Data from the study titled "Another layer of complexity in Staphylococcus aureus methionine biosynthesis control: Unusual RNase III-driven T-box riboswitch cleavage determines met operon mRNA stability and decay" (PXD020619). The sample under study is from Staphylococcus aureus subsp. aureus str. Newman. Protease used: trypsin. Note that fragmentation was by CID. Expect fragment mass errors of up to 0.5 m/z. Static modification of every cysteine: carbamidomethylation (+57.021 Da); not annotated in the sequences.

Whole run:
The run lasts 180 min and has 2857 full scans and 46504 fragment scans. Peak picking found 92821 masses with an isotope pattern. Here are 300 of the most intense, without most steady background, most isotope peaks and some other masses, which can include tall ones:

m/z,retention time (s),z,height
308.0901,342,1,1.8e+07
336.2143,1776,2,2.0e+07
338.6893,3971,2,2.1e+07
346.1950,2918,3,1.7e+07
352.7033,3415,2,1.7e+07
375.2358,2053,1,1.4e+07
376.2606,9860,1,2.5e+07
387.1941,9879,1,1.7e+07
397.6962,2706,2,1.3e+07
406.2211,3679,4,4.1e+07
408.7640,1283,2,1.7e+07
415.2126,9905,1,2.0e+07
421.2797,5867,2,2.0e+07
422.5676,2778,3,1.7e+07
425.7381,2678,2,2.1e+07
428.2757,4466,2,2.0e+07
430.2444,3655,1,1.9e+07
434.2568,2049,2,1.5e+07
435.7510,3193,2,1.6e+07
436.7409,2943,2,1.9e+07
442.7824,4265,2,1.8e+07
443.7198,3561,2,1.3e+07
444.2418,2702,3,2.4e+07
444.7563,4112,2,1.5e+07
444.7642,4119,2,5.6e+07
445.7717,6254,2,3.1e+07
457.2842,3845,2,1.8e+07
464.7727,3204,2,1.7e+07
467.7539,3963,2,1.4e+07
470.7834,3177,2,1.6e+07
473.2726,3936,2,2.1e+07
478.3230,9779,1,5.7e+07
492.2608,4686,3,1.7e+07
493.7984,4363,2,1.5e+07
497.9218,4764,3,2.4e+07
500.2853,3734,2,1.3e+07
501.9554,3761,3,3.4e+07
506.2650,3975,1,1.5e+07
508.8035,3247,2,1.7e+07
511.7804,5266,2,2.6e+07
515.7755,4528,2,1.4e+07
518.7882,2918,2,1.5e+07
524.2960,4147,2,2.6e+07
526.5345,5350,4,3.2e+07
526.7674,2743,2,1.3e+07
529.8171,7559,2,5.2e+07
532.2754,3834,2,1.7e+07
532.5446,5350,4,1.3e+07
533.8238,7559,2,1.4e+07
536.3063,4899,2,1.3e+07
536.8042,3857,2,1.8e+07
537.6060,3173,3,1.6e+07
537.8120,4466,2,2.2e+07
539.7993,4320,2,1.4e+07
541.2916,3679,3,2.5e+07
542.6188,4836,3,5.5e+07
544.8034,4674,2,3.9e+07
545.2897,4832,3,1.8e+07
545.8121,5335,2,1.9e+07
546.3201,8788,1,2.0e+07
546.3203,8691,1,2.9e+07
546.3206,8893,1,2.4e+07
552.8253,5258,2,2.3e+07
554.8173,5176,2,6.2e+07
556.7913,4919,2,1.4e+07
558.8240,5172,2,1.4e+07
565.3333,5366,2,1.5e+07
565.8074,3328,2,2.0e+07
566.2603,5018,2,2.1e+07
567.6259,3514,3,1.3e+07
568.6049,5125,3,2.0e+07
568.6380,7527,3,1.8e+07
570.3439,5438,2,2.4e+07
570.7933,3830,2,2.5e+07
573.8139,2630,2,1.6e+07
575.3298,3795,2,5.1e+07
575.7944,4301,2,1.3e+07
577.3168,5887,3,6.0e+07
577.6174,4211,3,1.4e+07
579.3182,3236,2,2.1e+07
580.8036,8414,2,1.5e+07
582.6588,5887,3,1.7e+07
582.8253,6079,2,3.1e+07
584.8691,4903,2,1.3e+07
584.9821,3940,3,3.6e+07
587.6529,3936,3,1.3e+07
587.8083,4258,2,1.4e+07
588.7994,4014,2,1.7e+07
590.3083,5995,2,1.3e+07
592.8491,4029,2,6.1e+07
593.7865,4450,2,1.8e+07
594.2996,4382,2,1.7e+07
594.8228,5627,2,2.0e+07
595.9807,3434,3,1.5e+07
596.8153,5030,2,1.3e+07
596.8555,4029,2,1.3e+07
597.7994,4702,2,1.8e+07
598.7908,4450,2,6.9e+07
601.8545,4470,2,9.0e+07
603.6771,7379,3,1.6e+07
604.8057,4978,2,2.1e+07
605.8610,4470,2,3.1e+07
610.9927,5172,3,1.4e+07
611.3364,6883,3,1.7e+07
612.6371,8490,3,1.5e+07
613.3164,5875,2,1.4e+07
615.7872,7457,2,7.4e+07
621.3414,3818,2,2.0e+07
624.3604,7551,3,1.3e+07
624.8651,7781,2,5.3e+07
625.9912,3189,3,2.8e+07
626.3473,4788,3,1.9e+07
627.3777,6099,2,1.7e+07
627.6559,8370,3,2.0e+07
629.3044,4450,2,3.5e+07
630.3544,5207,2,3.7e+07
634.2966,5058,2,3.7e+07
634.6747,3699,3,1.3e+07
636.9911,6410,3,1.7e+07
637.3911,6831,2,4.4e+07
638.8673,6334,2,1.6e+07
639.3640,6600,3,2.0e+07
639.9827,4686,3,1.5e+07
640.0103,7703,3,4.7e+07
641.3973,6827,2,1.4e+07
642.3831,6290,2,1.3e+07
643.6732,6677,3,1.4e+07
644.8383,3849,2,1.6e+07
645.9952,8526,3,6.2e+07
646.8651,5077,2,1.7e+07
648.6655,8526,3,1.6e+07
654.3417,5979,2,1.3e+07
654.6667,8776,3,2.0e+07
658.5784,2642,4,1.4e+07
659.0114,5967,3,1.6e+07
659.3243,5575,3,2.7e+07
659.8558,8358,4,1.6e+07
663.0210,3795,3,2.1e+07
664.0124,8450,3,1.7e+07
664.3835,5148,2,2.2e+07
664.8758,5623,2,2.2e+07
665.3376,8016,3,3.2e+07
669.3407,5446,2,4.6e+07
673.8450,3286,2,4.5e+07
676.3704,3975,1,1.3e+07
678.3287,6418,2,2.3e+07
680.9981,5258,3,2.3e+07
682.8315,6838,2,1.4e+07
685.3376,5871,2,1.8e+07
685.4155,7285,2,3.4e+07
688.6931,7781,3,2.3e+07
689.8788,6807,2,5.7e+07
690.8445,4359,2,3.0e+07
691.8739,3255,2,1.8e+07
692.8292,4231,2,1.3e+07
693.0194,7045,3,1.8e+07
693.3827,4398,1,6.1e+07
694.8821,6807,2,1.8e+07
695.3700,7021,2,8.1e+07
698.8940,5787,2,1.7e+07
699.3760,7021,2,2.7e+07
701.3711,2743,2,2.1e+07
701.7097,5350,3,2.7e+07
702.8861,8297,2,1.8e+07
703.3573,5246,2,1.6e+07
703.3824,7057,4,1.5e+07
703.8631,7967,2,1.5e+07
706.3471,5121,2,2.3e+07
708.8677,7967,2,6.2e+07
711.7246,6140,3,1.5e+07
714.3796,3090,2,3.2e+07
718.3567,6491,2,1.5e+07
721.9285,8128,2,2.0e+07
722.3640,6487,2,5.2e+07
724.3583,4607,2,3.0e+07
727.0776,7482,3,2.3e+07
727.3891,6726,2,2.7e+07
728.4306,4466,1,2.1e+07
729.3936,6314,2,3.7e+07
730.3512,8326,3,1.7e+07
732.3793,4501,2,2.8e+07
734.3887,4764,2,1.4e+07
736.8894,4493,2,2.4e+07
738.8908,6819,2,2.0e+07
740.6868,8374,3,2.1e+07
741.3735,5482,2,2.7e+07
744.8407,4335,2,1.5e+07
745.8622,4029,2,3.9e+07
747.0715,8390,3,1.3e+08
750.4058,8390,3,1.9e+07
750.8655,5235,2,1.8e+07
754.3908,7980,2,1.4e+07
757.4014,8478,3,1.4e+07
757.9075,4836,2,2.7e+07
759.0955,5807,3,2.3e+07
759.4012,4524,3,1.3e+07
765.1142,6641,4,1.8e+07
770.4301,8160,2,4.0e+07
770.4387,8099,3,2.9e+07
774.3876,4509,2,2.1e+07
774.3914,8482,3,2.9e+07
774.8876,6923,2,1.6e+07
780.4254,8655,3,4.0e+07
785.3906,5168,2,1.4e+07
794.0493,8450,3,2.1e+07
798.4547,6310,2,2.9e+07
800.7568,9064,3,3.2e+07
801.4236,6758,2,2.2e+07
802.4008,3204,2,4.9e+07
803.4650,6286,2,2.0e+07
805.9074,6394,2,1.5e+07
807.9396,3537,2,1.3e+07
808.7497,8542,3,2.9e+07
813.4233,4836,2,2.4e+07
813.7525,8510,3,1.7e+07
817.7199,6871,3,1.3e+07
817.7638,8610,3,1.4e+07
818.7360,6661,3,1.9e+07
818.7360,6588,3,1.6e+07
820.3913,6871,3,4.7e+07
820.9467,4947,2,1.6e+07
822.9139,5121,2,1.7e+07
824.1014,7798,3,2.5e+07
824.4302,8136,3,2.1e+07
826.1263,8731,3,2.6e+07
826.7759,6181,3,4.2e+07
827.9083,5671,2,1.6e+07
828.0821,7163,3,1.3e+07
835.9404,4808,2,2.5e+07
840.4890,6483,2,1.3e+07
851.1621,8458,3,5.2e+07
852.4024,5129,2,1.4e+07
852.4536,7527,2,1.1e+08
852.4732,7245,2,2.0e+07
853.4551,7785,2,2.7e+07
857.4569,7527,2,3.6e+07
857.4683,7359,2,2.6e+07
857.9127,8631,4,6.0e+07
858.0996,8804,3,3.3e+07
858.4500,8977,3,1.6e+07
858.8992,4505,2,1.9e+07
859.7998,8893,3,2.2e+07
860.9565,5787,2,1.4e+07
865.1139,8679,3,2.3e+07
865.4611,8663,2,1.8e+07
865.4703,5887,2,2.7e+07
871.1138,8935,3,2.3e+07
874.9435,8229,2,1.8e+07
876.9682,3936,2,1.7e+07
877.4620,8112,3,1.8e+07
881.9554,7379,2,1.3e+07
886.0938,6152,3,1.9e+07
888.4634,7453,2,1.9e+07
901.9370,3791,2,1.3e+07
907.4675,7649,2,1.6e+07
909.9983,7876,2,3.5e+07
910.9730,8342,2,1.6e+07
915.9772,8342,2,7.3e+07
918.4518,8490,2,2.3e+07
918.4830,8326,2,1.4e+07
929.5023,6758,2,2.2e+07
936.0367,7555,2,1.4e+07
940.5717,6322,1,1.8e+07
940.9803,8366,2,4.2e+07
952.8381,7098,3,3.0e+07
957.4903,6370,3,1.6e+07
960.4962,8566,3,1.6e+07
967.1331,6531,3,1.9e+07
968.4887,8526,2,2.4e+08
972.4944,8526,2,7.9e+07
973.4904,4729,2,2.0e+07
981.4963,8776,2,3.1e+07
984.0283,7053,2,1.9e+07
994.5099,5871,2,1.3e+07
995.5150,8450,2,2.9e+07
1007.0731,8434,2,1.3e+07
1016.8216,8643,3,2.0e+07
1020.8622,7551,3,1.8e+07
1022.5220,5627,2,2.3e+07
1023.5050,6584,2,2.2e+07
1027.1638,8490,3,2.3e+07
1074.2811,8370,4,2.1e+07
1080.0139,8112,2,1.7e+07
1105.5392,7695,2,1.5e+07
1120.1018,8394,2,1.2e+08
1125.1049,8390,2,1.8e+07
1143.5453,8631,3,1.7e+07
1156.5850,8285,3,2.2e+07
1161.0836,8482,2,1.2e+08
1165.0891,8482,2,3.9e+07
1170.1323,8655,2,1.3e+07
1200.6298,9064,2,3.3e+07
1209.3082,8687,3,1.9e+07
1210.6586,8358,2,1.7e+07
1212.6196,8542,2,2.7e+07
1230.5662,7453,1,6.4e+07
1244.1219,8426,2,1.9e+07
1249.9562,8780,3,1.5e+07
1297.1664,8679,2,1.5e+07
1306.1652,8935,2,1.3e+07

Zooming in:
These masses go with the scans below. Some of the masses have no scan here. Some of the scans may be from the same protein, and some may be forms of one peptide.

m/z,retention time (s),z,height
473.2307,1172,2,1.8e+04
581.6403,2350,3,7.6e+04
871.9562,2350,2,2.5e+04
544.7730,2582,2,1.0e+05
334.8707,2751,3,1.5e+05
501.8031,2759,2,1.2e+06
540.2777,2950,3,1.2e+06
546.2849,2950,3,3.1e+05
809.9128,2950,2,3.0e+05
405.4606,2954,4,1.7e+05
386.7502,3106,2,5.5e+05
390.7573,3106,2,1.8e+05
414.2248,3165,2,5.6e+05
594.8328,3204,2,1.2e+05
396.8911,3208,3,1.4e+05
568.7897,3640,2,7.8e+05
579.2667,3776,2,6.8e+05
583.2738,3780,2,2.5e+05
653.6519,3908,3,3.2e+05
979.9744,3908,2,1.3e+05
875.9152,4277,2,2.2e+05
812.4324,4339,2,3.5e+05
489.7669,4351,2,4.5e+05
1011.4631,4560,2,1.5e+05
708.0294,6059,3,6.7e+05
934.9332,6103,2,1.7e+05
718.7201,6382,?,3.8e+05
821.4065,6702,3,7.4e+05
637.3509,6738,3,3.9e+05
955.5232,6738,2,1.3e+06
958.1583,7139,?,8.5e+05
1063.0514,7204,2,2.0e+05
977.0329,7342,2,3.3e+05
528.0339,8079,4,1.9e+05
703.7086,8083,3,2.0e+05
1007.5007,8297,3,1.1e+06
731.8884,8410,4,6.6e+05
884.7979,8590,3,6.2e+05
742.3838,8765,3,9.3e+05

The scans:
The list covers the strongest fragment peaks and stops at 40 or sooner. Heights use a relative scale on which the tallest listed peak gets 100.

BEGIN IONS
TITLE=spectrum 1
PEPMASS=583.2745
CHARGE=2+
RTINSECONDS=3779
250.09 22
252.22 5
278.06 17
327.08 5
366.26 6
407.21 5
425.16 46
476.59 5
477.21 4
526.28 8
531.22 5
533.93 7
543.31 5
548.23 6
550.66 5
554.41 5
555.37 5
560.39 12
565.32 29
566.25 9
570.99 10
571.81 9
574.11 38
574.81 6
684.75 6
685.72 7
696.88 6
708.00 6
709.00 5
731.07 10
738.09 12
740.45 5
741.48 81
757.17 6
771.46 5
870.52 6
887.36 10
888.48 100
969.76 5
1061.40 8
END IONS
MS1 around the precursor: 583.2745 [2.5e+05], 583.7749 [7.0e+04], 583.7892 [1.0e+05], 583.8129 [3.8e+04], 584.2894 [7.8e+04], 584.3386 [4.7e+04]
Candidate: NYFYPDNPK(+8.01) 99%
Fragment matches:
888.48,y7
741.48,y6
425.16,b3
574.11,precursor-H2O++
250.09,a2
278.06,b2
560.39,y5-H2O or a4
526.28,y8++
870.52,y7-H2O
366.26,y3
252.22,y2
407.21,b3-H2O

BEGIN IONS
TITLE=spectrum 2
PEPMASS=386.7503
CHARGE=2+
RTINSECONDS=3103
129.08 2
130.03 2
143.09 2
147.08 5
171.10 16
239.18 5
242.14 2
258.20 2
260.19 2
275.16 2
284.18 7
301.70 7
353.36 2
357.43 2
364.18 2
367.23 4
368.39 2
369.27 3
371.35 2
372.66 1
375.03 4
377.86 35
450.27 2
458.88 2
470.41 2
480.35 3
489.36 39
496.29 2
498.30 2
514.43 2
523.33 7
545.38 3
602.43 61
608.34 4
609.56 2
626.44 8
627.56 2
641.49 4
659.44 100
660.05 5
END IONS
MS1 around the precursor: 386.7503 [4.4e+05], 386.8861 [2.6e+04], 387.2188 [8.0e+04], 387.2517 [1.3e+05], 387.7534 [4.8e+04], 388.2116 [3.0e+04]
Candidate: IGLTLQK 99%
Fragment matches:
659.44,y6
602.43,y5
489.36,y4
377.86,precursor-H2O++
171.10,b2
626.44,b6
284.18,b3
301.70,y5++
147.08,y1
641.49,y6-H2O
367.23,b4-H2O
608.34,b6-H2O
480.35,b5-H2O
498.30,b5
130.03,y1-NH3
275.16,y2
627.56,b6 M+1

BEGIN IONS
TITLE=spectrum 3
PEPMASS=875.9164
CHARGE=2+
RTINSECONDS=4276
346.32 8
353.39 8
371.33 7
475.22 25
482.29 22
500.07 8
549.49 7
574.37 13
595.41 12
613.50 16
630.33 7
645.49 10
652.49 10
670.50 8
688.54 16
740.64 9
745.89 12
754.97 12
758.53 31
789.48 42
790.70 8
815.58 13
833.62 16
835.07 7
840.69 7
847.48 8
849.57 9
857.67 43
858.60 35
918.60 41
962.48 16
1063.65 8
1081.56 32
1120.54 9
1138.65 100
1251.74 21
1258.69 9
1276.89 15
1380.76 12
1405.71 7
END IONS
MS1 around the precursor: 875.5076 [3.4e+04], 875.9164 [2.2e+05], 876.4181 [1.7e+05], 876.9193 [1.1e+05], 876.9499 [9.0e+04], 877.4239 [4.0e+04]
Candidate: EIQELGYETNVENGR 99%
Fragment matches:
1138.65,y10
789.48,y7
918.60,y8
1081.56,y9
475.22,y4
482.29,b4-H2O
1251.74,y11
833.62,b7
962.48,b8
688.54,y6
613.50,b5
1276.89,b11
815.58,b7-H2O
574.37,y5
754.97,y13++
1380.76,y12
595.41,b5-H2O
652.49,b6-H2O
1120.54,y10-H2O
1258.69,b11-H2O
353.39,b3-H2O
346.32,y3
371.33,b3
1405.71,b12

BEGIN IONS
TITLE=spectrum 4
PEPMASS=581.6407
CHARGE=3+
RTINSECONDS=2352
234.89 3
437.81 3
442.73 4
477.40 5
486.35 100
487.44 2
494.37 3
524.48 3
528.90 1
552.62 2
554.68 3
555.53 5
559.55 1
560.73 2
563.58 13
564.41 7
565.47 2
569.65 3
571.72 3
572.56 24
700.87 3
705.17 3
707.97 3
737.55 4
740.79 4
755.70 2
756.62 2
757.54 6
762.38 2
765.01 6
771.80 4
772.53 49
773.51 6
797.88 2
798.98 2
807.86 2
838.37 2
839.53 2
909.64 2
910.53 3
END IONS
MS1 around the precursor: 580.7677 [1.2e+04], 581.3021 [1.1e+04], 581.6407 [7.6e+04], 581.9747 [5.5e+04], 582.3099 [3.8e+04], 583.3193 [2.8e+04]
Candidate: TIQSVKDPHYNEALK 99%
Fragment matches:
486.35,y8++
772.53,b7
773.51,b7 M+1
765.01,y13++
737.55,y6
700.87,y12++
437.81,y7++

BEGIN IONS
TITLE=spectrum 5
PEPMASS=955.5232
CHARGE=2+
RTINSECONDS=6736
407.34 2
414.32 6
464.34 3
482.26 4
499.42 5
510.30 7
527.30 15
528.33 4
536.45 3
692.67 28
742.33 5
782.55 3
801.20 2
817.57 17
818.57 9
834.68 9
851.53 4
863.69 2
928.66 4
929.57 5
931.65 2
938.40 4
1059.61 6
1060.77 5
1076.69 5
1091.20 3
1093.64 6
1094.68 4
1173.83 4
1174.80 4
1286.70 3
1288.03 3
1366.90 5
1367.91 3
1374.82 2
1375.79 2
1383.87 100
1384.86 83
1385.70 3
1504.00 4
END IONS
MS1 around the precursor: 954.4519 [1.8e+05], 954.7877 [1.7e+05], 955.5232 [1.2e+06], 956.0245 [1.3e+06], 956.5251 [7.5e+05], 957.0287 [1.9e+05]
Candidate: IEANVPLNNQPALELFK 99%
Fragment matches:
1383.87,y12
1384.86,y12 M+1
692.67,y12++
817.57,y7
527.30,b5
818.57,y7 M+1
834.68,y15++
510.30,b5-NH3
1059.61,y9
1093.64,b10
499.42,a5
1366.90,y12-NH3
1076.69,b10-NH3
1060.77,y9 M+1
928.66,y8-NH3
1504.00,b14
528.33,b5 M+1
851.53,b8
1094.68,b10 M+1
536.45,y4
1367.91,y12-NH3 M+1
1286.70,y11
464.34,y8-H2O++
1374.82,b13
1375.79,b13 M+1
407.34,y3

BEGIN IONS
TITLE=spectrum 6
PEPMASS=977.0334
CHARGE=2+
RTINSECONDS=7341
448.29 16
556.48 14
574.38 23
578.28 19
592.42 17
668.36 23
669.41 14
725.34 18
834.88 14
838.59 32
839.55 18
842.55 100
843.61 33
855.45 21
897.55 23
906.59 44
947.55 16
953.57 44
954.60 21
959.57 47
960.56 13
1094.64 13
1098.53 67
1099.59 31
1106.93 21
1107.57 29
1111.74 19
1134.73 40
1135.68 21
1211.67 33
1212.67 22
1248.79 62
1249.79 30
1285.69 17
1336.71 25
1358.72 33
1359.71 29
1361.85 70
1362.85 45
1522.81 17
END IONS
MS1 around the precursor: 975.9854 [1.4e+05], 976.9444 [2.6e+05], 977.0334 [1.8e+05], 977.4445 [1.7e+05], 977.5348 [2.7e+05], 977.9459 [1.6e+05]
Candidate: YITTILNYEPGDIVTIK 90%
Fragment matches:
842.55,y8
1361.85,y12
1248.79,y11
1362.85,y12 M+1
1134.73,y10
843.61,y8 M+1
1249.79,y11 M+1
574.38,b5-H2O
1135.68,y10 M+1
1111.74,b9
592.42,b5
556.48,y5-NH3
1094.64,b9-NH3

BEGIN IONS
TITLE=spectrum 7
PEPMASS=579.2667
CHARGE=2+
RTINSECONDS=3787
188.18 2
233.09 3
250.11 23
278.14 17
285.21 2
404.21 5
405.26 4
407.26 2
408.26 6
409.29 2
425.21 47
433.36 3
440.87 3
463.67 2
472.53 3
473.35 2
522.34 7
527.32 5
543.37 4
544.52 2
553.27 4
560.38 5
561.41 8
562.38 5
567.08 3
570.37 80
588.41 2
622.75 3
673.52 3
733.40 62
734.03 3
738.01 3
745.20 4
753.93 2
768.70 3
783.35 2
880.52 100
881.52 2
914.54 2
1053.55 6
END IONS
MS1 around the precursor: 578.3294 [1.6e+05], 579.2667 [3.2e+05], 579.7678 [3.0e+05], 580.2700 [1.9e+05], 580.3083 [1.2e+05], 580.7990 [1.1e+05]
Compared with scan 1, the neutral mass is about 8.02 Da lighter. Shared peaks include scan 1's b2 and b3. Moved by the same mass, divided by the ion's charge: scan 1's y6 to 733.40, y7 to 880.52, y8++ to 522.34.
Candidate: NYFYPDNPK 99%
Fragment matches:
880.52,y7
733.40,y6
425.21,b3
250.11,a2
278.14,b2
522.34,y8++
408.26,b3-NH3
560.38,a4
553.27,y5-NH3
440.87,y7++
881.52,y7 M+1
783.35,b6-NH3
407.26,b3-H2O
914.54,b7
588.41,b4

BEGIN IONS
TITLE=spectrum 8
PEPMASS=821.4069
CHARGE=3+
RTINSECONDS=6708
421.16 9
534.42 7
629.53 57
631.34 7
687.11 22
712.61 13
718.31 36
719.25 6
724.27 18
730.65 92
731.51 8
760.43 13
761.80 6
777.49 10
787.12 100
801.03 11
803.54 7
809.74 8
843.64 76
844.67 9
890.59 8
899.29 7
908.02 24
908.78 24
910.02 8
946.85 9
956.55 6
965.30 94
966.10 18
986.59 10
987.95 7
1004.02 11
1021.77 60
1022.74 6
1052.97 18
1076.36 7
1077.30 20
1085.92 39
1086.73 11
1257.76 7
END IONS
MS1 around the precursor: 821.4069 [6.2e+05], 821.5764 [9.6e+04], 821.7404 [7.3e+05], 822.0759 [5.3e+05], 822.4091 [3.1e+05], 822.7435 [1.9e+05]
Candidate: YEQLNELLSDPDVVNDSDKLR 99%
Fragment matches:
787.12,y14++
965.30,y17++
730.65,y13++
843.64,y15++
1021.77,y18++
629.53,y11++
1085.92,y19++
908.02,y16++
687.11,y12++
724.27,y19+++
760.43,b6-NH3
777.49,b6
986.59,b8-NH3
421.16,b3
946.85,y8
890.59,b7
899.29,y16-H2O++
1257.76,y11
534.42,b4
631.34,b5-NH3

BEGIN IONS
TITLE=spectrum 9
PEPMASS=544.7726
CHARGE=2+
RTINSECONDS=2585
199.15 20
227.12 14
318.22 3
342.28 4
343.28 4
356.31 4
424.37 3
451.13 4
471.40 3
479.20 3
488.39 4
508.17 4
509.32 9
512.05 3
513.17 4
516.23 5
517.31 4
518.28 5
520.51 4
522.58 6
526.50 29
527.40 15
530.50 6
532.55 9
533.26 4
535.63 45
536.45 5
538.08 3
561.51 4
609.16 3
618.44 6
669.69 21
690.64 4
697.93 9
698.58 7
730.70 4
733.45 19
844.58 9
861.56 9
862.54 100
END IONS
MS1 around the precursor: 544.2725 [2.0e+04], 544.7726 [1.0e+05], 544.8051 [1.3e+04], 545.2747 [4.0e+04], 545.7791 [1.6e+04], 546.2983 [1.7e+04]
Candidate: LIEDGTMSSK(+8.01) 99%
Fragment matches:
862.54,y8
535.63,precursor-H2O++
199.15,a2
733.45,y7
227.12,b2
844.58,y8-H2O
618.44,y6
356.31,b3
488.39,y9++
561.51,y5
471.40,b4

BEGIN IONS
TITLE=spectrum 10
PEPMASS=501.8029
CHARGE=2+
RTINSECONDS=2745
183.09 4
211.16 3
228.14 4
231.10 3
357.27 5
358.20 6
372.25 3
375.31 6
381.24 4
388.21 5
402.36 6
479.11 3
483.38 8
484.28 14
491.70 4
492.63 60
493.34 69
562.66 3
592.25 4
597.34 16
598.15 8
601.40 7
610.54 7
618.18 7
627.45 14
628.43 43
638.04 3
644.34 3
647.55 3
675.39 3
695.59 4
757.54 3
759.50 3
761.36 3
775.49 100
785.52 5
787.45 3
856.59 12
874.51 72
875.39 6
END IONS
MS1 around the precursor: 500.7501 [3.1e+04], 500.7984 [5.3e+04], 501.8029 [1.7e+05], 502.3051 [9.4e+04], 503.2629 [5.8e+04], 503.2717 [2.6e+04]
Candidate: KVFPELAAK 99%
Fragment matches:
775.49,y7
874.51,y8
492.63,precursor-H2O++
628.43,y6
856.59,b8
601.40,b5
402.36,y4
358.20,b3-NH3
375.31,b3
875.39,y8 M+1
357.27,b3-H2O
785.52,b7
228.14,b2
211.16,b2-NH3

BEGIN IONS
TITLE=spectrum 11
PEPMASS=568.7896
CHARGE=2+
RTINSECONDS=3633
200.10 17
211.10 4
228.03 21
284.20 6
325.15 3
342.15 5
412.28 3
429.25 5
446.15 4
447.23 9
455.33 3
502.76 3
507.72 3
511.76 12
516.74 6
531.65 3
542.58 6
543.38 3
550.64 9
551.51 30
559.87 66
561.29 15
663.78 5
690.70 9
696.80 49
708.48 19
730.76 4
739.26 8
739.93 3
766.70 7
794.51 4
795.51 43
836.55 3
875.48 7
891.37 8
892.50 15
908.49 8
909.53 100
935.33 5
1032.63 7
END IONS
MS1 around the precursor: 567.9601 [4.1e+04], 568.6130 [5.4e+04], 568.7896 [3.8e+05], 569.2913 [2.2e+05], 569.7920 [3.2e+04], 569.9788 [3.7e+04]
Candidate: NLNSFNYVR(+10.01) 99%
Fragment matches:
909.53,y7
559.87,precursor-H2O++
795.51,y6
228.03,b2
708.48,y5
200.10,a2
561.29,y4
892.50,y7-NH3
511.76,y8++
447.23,y3
891.37,y7-H2O
284.20,y2
935.33,b8-NH3
342.15,b3
211.10,b2-NH3
325.15,b3-NH3
412.28,b4-NH3
455.33,y7++
836.55,b7-NH3

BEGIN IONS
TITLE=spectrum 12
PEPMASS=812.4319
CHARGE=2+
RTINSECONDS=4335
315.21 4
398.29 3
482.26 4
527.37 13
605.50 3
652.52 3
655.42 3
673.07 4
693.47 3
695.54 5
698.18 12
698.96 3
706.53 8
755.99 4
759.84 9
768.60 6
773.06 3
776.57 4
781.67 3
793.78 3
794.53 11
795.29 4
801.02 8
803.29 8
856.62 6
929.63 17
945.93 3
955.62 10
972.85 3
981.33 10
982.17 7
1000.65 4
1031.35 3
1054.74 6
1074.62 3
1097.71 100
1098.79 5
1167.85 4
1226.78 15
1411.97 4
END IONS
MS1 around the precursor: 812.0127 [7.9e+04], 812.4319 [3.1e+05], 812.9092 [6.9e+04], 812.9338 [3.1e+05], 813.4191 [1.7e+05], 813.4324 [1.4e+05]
Candidate: IVGQEPAPNLEEISK 99%
Fragment matches:
1097.71,y10
929.63,y8
1226.78,y11
527.37,b5
803.29,precursor-H2O++
706.53,y13++
1098.79,y10 M+1
695.54,b7
1411.97,y13
1000.65,y9
755.99,y14++
605.50,y5
398.29,b4

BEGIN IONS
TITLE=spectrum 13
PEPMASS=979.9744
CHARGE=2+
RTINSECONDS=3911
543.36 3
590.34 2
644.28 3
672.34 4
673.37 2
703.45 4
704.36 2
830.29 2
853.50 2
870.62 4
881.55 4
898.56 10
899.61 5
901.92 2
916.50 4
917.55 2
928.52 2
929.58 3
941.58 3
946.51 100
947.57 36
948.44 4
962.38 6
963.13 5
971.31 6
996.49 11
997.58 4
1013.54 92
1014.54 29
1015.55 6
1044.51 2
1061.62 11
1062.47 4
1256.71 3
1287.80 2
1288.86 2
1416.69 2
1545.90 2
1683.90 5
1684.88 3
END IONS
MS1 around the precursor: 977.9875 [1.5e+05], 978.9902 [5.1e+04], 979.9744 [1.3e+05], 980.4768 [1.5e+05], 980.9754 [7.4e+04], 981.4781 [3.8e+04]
Candidate: RQEEELLN(+0.98)GGEIGQETR 99%
Fragment matches:
946.51,y9
1013.54,b8
947.57,y9 M+1
1014.54,b8 M+1
1061.62,y10
996.49,b8-NH3
898.56,b7
1683.90,b15
899.61,b7 M+1
997.58,b8-NH3 M+1
672.34,b5
703.45,y6
870.62,a7
1062.47,y10 M+1
881.55,b7-NH3
929.58,y9-NH3
1256.71,b11
1684.88,b15 M+1
543.36,b4
1287.80,y12
1288.86,y12 M+1
928.52,y9-H2O
901.92,y16++
1416.69,y13
590.34,y5
1044.51,y10-NH3
1545.90,y14
704.36,y6 M+1
673.37,b5 M+1

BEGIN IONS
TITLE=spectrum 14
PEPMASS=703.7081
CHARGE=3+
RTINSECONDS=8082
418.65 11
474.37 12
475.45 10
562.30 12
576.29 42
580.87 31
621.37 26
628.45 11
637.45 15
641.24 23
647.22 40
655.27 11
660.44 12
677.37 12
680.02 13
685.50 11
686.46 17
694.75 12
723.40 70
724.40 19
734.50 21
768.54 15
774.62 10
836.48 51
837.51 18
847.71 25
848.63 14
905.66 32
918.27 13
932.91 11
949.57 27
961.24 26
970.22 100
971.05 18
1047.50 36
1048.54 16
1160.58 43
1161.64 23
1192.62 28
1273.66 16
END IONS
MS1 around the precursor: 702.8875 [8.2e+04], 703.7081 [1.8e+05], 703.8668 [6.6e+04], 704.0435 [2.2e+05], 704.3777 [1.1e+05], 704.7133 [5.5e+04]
Candidate: AVEDFKDLEIILFGDEKK 99%
Fragment matches:
970.22,y16++
723.40,y6
836.48,y7
1160.58,b10
576.29,y5
647.22,y16+++
1047.50,b9
905.66,y15++
580.87,b10++
949.57,y8
961.24,y16-H2O++
1161.64,b10 M+1
724.40,y6 M+1
837.51,y7 M+1
1273.66,b11
1048.54,b9 M+1
637.45,b11++
562.30,b5
655.27,b17+++
418.65,y7++
628.45,b11-H2O++
774.62,y13++

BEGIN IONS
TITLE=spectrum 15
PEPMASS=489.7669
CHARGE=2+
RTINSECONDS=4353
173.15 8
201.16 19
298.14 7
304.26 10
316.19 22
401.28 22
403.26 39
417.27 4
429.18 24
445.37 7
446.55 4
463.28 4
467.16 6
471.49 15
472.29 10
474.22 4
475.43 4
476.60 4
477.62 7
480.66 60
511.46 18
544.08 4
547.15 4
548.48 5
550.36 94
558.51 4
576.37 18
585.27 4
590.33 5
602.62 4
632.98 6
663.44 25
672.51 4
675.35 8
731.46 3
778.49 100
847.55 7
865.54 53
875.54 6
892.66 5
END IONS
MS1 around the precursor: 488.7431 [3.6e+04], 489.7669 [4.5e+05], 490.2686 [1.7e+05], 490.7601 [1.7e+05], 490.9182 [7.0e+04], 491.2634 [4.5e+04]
Candidate: ISDLFVER 99%
Fragment matches:
778.49,y6
550.36,y4
480.66,precursor-H2O++
865.54,y7
403.26,y3
663.44,y5
429.18,b4
401.28,a4
316.19,b3
201.16,b2
576.37,b5
304.26,y2
173.15,a2
675.35,b6
298.14,b3-H2O
847.55,y7-H2O

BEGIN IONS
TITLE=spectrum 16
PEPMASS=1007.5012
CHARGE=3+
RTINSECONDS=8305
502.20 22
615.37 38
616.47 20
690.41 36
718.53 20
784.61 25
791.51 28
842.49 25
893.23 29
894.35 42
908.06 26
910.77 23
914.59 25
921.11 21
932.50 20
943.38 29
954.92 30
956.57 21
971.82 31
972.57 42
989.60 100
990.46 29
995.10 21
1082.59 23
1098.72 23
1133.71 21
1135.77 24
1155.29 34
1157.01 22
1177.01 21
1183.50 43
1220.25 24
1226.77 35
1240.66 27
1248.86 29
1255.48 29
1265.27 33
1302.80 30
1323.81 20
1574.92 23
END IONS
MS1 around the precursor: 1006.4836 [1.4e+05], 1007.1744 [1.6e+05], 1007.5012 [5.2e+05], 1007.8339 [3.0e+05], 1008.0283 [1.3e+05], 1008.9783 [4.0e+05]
Candidate: not identified

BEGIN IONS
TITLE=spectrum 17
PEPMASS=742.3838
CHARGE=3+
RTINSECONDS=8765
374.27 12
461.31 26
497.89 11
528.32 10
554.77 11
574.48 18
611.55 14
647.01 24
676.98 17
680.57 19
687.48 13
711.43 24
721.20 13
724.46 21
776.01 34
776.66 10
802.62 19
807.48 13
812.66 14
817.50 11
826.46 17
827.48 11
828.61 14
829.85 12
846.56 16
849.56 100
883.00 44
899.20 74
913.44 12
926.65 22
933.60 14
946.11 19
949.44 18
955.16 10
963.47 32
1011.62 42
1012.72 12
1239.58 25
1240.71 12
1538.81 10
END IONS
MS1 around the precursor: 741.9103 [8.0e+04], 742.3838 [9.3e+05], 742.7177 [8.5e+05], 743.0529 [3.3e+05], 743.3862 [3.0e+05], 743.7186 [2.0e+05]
Candidate: ETLFNQITAEEFDLISGLGK 90%
Fragment matches:
883.00,b15++
1011.62,b18++
461.31,y5
926.65,b16++
802.62,y8
946.11,b17-H2O++
574.48,y6
826.46,b14++
846.56,b7
828.61,b7-H2O
687.48,y7
374.27,y4
817.50,b14-H2O++
955.16,b17++
1538.81,b13

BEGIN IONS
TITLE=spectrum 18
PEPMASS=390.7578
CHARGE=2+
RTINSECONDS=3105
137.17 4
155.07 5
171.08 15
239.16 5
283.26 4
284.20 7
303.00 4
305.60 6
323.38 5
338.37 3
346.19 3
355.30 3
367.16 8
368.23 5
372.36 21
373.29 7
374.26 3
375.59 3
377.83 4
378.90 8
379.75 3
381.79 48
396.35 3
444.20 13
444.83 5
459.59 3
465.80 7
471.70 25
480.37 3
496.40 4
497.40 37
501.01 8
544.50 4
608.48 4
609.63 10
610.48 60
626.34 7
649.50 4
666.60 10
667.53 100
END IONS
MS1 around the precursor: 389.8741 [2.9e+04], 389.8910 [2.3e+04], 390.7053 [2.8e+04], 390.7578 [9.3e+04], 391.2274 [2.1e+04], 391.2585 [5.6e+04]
Compared with scan 2, the neutral mass is about 8.01 Da heavier. Shared peaks include scan 2's b2, b3 and b6. Shifted by that mass: scan 2's y1 to 155.07, y2 to 283.26, y4 to 497.40, y5 to 610.48, y6 to 667.53.
Candidate: IGLTLQK(+8.01) 99%
Fragment matches:
667.53,y6
610.48,y5
381.79,precursor-H2O++
497.40,y4
171.08,b2
367.16,b4-H2O
626.34,b6
284.20,b3
155.07,y1
137.17,y1-H2O
283.26,y2
608.48,b6-H2O
649.50,y6-H2O
396.35,y3

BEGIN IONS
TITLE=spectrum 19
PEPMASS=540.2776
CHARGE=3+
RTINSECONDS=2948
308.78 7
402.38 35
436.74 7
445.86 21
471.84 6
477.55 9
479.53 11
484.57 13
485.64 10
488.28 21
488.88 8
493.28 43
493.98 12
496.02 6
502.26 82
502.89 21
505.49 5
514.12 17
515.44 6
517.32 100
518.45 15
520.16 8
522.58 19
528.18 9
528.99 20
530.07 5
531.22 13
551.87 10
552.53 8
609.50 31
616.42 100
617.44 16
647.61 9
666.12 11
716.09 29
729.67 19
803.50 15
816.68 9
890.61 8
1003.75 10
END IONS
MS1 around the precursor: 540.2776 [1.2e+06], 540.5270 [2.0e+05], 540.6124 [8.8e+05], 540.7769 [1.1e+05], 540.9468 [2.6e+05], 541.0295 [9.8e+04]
Candidate: STHKGEYSLVDLNR 99%
Fragment matches:
616.42,y5
517.32,y4
502.26,b9++
493.28,b5-H2O or b9-H2O++
402.38,y3
609.50,b11++
716.09,y12++
445.86,b8++
729.67,y6
617.44,y5 M+1
803.50,b7
518.45,y4 M+1
666.12,b12++
551.87,b10++
1003.75,b9
647.61,y11++
816.68,y7
890.61,b8
308.78,y5++
436.74,b8-H2O++

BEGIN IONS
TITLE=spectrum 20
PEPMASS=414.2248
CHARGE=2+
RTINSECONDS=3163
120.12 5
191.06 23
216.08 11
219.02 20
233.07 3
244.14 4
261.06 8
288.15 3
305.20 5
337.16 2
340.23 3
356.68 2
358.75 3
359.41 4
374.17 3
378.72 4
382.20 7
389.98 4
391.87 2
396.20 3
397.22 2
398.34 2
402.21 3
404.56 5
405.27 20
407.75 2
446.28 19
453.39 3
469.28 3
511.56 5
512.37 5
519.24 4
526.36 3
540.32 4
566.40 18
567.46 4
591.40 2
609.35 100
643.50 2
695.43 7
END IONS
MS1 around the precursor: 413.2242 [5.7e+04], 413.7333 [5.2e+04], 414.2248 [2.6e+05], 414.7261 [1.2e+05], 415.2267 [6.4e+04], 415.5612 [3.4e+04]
Candidate: AFYSAIR 99%
Fragment matches:
609.35,y5
191.06,a2
219.02,b2
405.27,precursor-H2O++
446.28,y4
382.20,b3
120.12,immonium F
540.32,b5
359.41,y3
288.15,y2
469.28,b4
591.40,y5-H2O

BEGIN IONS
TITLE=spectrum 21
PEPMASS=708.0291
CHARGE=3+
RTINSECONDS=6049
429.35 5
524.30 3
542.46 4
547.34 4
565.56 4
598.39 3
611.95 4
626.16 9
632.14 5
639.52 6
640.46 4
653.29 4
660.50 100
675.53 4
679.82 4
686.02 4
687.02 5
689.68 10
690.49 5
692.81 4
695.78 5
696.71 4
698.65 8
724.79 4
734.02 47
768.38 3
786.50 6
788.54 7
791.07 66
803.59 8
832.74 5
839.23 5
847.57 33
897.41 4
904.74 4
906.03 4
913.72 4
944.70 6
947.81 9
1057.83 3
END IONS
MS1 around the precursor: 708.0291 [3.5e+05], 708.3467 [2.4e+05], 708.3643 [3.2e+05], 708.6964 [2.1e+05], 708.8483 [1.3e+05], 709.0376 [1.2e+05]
Candidate: LDSLLNFPETCPHGGVIPR 99%
Fragment matches:
660.50,y12++
791.07,y14++
734.02,y13++
847.57,y15++
626.16,y17-H2O+++
947.81,y17++
803.59,b7
639.52,b6-NH3
786.50,b7-NH3
832.74,y8
429.35,b4
611.95,y11++
542.46,b5
598.39,y6

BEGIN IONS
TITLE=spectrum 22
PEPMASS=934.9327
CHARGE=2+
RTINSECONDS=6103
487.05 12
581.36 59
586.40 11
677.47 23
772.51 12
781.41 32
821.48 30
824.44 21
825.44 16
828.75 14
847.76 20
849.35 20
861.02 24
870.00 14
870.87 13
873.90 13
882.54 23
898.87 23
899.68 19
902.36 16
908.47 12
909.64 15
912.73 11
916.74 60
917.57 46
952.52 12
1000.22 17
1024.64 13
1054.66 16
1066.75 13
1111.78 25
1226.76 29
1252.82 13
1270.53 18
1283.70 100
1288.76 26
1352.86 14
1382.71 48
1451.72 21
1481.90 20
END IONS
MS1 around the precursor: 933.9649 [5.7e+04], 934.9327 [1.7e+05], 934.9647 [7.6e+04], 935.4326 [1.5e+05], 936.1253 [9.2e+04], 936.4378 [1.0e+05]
Candidate: NLCVVGDSDQSIYGWR 99%
Fragment matches:
1283.70,y11
581.36,y4
1382.71,y12
781.41,y6
821.48,y14++
1226.76,y10
1288.76,b12
1111.78,y9
677.47,y5-NH3
1451.72,b13
1481.90,y13
909.64,y7
1024.64,y8
586.40,b5

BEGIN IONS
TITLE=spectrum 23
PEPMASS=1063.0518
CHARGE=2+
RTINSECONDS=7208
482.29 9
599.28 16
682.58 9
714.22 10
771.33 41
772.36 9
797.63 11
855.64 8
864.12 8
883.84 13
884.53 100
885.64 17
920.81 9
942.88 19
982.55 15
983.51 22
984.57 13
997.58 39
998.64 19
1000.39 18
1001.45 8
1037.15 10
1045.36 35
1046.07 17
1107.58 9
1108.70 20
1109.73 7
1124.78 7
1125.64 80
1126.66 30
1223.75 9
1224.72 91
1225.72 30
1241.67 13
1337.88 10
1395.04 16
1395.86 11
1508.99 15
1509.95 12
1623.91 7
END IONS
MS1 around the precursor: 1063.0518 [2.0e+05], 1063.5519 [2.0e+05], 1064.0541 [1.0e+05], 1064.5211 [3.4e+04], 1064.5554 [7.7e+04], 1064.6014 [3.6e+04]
Candidate: QIMEDNGLVQISDEATLLK(+8.01) 99%
Fragment matches:
884.53,y8
1224.72,y11
1125.64,y10
771.33,b7-NH3
997.58,y9
1126.66,y10 M+1
1225.72,y11 M+1
983.51,b9-NH3
1108.70,y10-NH3
998.64,y9 M+1
1000.39,b9
885.64,y8 M+1
1395.04,y13
599.28,b5-H2O
1508.99,y14
982.55,b9-H2O
1241.67,b11
984.57,b9-NH3 M+1
1509.95,y14 M+1
1395.86,y13 M+1
797.63,y7
714.22,b6-NH3
1337.88,y12
1107.58,y10-H2O
682.58,y6
772.36,b7-NH3 M+1
482.29,y4
1223.75,b11-H2O
1001.45,b9 M+1
1623.91,y15
1109.73,y10-NH3 M+1

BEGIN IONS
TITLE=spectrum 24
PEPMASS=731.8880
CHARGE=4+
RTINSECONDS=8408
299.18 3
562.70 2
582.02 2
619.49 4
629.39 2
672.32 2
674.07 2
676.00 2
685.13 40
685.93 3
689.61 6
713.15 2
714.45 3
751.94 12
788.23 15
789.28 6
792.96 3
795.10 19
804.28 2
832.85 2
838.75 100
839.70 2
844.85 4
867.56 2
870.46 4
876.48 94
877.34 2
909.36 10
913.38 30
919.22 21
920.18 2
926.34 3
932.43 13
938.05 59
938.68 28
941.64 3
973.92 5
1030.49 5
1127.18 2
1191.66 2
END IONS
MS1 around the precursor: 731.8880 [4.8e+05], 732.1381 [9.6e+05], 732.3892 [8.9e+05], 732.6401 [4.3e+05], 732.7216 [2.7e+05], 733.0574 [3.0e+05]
Candidate: LGQIMEGHLEEIIDALTLSEQTDKLK 99%
Fragment matches:
838.75,y22+++
876.48,y23+++
938.05,y25+++
919.22,y24+++
795.10,y21+++
788.23,y14++
932.43,b17++
751.94,y20+++
909.36,y16++
619.49,b11++
299.18,b3
714.45,y6-H2O
582.02,y10++
672.32,b6
676.00,b12++
674.07,y12++

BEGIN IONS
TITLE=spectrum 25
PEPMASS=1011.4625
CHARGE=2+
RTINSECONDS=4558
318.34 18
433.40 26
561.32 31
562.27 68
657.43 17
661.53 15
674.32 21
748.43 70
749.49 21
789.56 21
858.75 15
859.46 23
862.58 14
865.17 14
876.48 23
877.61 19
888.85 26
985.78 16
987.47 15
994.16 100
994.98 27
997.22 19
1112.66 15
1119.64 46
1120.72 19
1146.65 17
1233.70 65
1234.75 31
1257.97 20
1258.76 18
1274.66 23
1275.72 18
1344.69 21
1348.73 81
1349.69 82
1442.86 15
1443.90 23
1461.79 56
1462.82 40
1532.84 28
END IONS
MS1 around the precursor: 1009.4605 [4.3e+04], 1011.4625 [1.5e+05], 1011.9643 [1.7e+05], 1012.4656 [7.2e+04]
Candidate: FVNEALDNNEQSVEDYK(+8.01) 99%
Fragment matches:
1349.69,y11 M+1
1348.73,y11
748.43,y6
562.27,y4
1233.70,y10
1461.79,y12
1119.64,y9
1462.82,y12 M+1
1234.75,y10 M+1
561.32,b5
1532.84,y13
433.40,y3
888.85,y15++
1274.66,b11
876.48,y7
859.46,y7-NH3
1344.69,b12-NH3
674.32,b6
789.56,b7
749.49,y6 M+1
1120.72,y9 M+1
1275.72,b11 M+1
318.34,y2
1146.65,b10
657.43,b6-NH3
987.47,y8-H2O
1442.86,b13-H2O
661.53,y5

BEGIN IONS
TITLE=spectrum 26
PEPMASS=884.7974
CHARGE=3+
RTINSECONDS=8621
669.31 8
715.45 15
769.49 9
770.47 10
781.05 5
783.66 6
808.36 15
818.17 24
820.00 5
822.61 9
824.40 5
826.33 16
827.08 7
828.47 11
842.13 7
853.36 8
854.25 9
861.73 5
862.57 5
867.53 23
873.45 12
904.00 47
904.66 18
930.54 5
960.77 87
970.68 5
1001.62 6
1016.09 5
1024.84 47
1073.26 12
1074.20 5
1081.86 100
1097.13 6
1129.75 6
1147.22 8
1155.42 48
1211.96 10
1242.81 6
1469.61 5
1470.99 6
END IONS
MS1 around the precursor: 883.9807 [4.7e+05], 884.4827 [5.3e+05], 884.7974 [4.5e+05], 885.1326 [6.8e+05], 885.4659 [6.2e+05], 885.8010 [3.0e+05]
Candidate: ETLFNQITAEEFDLISGLGKGEIK 90%
Fragment matches:
1081.86,y20++
960.77,y18++
1155.42,y21++
1024.84,y19++
904.00,y17++
818.17,y15++
826.33,b14++
715.45,b6-H2O or y20-H2O+++
808.36,y22+++
828.47,b7-H2O
1211.96,y22++
853.36,y16++
842.13,y23+++
1001.62,y10
930.54,b8-NH3

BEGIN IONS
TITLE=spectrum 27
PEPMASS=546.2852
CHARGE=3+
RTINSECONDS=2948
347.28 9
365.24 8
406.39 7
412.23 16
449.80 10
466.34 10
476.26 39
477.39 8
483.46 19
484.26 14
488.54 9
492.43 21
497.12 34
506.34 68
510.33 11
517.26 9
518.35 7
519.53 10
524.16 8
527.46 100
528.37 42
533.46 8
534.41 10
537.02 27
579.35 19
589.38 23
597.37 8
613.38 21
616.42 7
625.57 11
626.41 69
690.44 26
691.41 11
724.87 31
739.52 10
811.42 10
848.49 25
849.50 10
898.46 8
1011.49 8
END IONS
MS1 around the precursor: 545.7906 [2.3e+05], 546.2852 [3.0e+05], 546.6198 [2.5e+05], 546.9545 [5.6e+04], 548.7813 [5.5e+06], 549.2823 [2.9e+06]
Candidate: STHK(+8.01)GEYSLVDLNR(+10.01) 99%
Fragment matches:
527.46,y4
626.41,y5
506.34,b9++
528.37,y4 M+1
724.87,y12++
613.38,b11++
412.23,y3
510.33,y4-NH3
739.52,y6
449.80,b8++
519.53,b5
811.42,b7
898.46,b8
1011.49,b9
406.39,b7++

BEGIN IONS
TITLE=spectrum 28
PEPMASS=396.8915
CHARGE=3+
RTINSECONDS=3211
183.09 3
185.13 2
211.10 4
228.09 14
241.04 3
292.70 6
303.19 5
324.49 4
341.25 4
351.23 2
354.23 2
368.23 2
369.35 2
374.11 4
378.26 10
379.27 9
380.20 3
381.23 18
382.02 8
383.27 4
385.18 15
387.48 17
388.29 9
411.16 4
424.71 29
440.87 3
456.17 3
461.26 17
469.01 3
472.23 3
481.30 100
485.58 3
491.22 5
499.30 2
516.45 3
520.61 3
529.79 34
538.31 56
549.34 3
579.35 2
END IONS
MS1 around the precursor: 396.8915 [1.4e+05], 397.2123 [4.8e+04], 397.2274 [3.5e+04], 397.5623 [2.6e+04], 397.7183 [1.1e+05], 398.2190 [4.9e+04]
Candidate: LNLSLTEDKR 99%
Fragment matches:
481.30,y8++
538.31,y9++
424.71,y7++
381.23,y6++
228.09,b2
303.19,y2
341.25,b3

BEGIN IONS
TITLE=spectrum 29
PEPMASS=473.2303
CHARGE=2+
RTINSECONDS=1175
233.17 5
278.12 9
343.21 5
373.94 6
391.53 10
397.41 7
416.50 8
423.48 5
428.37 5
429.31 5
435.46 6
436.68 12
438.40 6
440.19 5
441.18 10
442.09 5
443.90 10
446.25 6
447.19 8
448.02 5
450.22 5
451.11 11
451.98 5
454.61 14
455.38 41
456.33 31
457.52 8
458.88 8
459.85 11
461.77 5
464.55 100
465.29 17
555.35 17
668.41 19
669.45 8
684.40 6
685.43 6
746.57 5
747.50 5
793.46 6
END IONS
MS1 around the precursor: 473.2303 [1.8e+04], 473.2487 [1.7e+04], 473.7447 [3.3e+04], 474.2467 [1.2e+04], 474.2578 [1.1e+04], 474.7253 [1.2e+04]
Candidate: YNLNHER 90%
Fragment matches:
464.55,precursor-H2O++
668.41,y5
555.35,y4
441.18,y3
278.12,b2
669.45,y5 M+1

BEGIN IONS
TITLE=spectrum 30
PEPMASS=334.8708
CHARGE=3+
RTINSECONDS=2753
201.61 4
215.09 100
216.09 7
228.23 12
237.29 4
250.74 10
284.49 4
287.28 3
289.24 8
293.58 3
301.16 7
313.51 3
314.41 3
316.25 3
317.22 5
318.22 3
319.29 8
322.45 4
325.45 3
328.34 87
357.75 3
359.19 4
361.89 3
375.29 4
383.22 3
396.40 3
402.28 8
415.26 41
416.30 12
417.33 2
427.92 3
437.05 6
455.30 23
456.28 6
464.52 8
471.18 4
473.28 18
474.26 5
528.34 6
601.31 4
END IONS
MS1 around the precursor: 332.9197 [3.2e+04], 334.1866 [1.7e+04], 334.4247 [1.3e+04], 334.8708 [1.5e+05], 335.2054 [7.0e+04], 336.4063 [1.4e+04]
Same neutral mass as scan 10, at another charge and at about the same time. Shared peaks include that scan's b2, b3, b5 and y4.
Candidate: KVFPELAAK 90%
Fragment matches:
455.30,b4-NH3
228.23,b2
402.28,y4
289.24,y3
456.28,b4-NH3 M+1
601.31,b5
375.29,b3
357.75,b6++

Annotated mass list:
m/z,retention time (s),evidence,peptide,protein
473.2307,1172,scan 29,YNLNHER,plsX
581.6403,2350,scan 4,TIQSVKDPHYNEALK,Uncharacterized protein (A0A0H3KAU7)
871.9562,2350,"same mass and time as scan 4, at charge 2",TIQSVKDPHYNEALK,Uncharacterized protein (A0A0H3KAU7)
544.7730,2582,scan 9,LIEDGTMSSK(+8.01),gatB
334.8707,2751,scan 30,KVFPELAAK,gatB
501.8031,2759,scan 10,KVFPELAAK,gatB
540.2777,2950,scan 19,STHKGEYSLVDLNR,gatB
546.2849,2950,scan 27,STHK(+8.01)GEYSLVDLNR(+10.01),gatB
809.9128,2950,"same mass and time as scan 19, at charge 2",STHKGEYSLVDLNR,gatB
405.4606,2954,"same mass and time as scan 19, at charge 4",STHKGEYSLVDLNR,gatB
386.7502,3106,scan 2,IGLTLQK,prfA
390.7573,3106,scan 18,IGLTLQK(+8.01),prfA
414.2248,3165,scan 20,AFYSAIR,plsX
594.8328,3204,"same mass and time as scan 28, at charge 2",LNLSLTEDKR,Uncharacterized protein (A0A0H3KAU7)
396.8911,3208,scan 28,LNLSLTEDKR,Uncharacterized protein (A0A0H3KAU7)
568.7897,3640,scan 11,NLNSFNYVR(+10.01),gatB
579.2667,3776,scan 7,NYFYPDNPK,gatB
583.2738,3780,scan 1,NYFYPDNPK(+8.01),gatB
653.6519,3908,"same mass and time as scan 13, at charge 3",RQEEELLN(+0.98)GGEIGQETR,gatB
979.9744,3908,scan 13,RQEEELLN(+0.98)GGEIGQETR,gatB
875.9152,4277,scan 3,EIQELGYETNVENGR,Uncharacterized protein (A0A0H3KCS1)
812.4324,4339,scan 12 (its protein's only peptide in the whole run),IVGQEPAPNLEEISK,sirA (rests on one peptide)
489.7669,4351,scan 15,ISDLFVER,feoA
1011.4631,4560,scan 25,FVNEALDNNEQSVEDYK(+8.01),gatB
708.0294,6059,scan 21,LDSLLNFPETCPHGGVIPR,feoA
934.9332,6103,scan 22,NLCVVGDSDQSIYGWR,pcrA
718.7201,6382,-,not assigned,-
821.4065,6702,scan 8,YEQLNELLSDPDVVNDSDKLR,prfA
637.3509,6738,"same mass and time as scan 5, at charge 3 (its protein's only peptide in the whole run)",IEANVPLNNQPALELFK,Uncharacterized protein (A0A0H3KBD2) (rests on one peptide)
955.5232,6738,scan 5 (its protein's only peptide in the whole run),IEANVPLNNQPALELFK,Uncharacterized protein (A0A0H3KBD2) (rests on one peptide)
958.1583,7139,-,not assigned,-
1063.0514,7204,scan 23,QIMEDNGLVQISDEATLLK(+8.01),gatB
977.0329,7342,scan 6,YITTILNYEPGDIVTIK,feoA
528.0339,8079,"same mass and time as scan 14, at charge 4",AVEDFKDLEIILFGDEKK,plsX
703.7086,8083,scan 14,AVEDFKDLEIILFGDEKK,plsX
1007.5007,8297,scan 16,not assigned,-
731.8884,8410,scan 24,LGQIMEGHLEEIIDALTLSEQTDKLK,prfA
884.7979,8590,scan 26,ETLFNQITAEEFDLISGLGKGEIK,Uncharacterized protein (A0A0H3K9S4)
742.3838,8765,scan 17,ETLFNQITAEEFDLISGLGK,Uncharacterized protein (A0A0H3K9S4)

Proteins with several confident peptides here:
- Scans 1, 7, 9, 10, 11, 13, 19, 23, 25, 27 and 30: 8 peptides of Aspartyl/glutamyl-tRNA(Asn/Gln) amidotransferase subunit B (gatB, A6QIC7). These scans cover residues 80-88, 130-143, 213-221, 230-246, 375-384, 388-396 and 402-437 of its 475 residues.
- Scans 2, 8, 18 and 24: 3 peptides of Peptide chain release factor 1 (prfA, A6QIW2). These scans cover residues 12-32 and 319-351 of its 358 residues.
- Scans 4 and 28: 2 peptides of Uncharacterized protein (NWMN_0376, A0A0H3KAU7). These scans cover residues 5-19 and 25-34 of its 220 residues.
- Scans 6, 15 and 21: 3 peptides of Manganese transport regulator (feoA, A0A0H3K6K5). These scans cover residues 106-132 and 140-156 of its 214 residues.
- Scans 14, 20 and 29: 3 peptides of Phosphate acyltransferase (plsX, A6QGC9). These scans cover residues 25-49 and 299-305 of its 328 residues.
- Scans 17 and 26: 2 peptides of Uncharacterized protein (NWMN_2045, A0A0H3K9S4). These scans cover residues 115-138 of its 457 residues.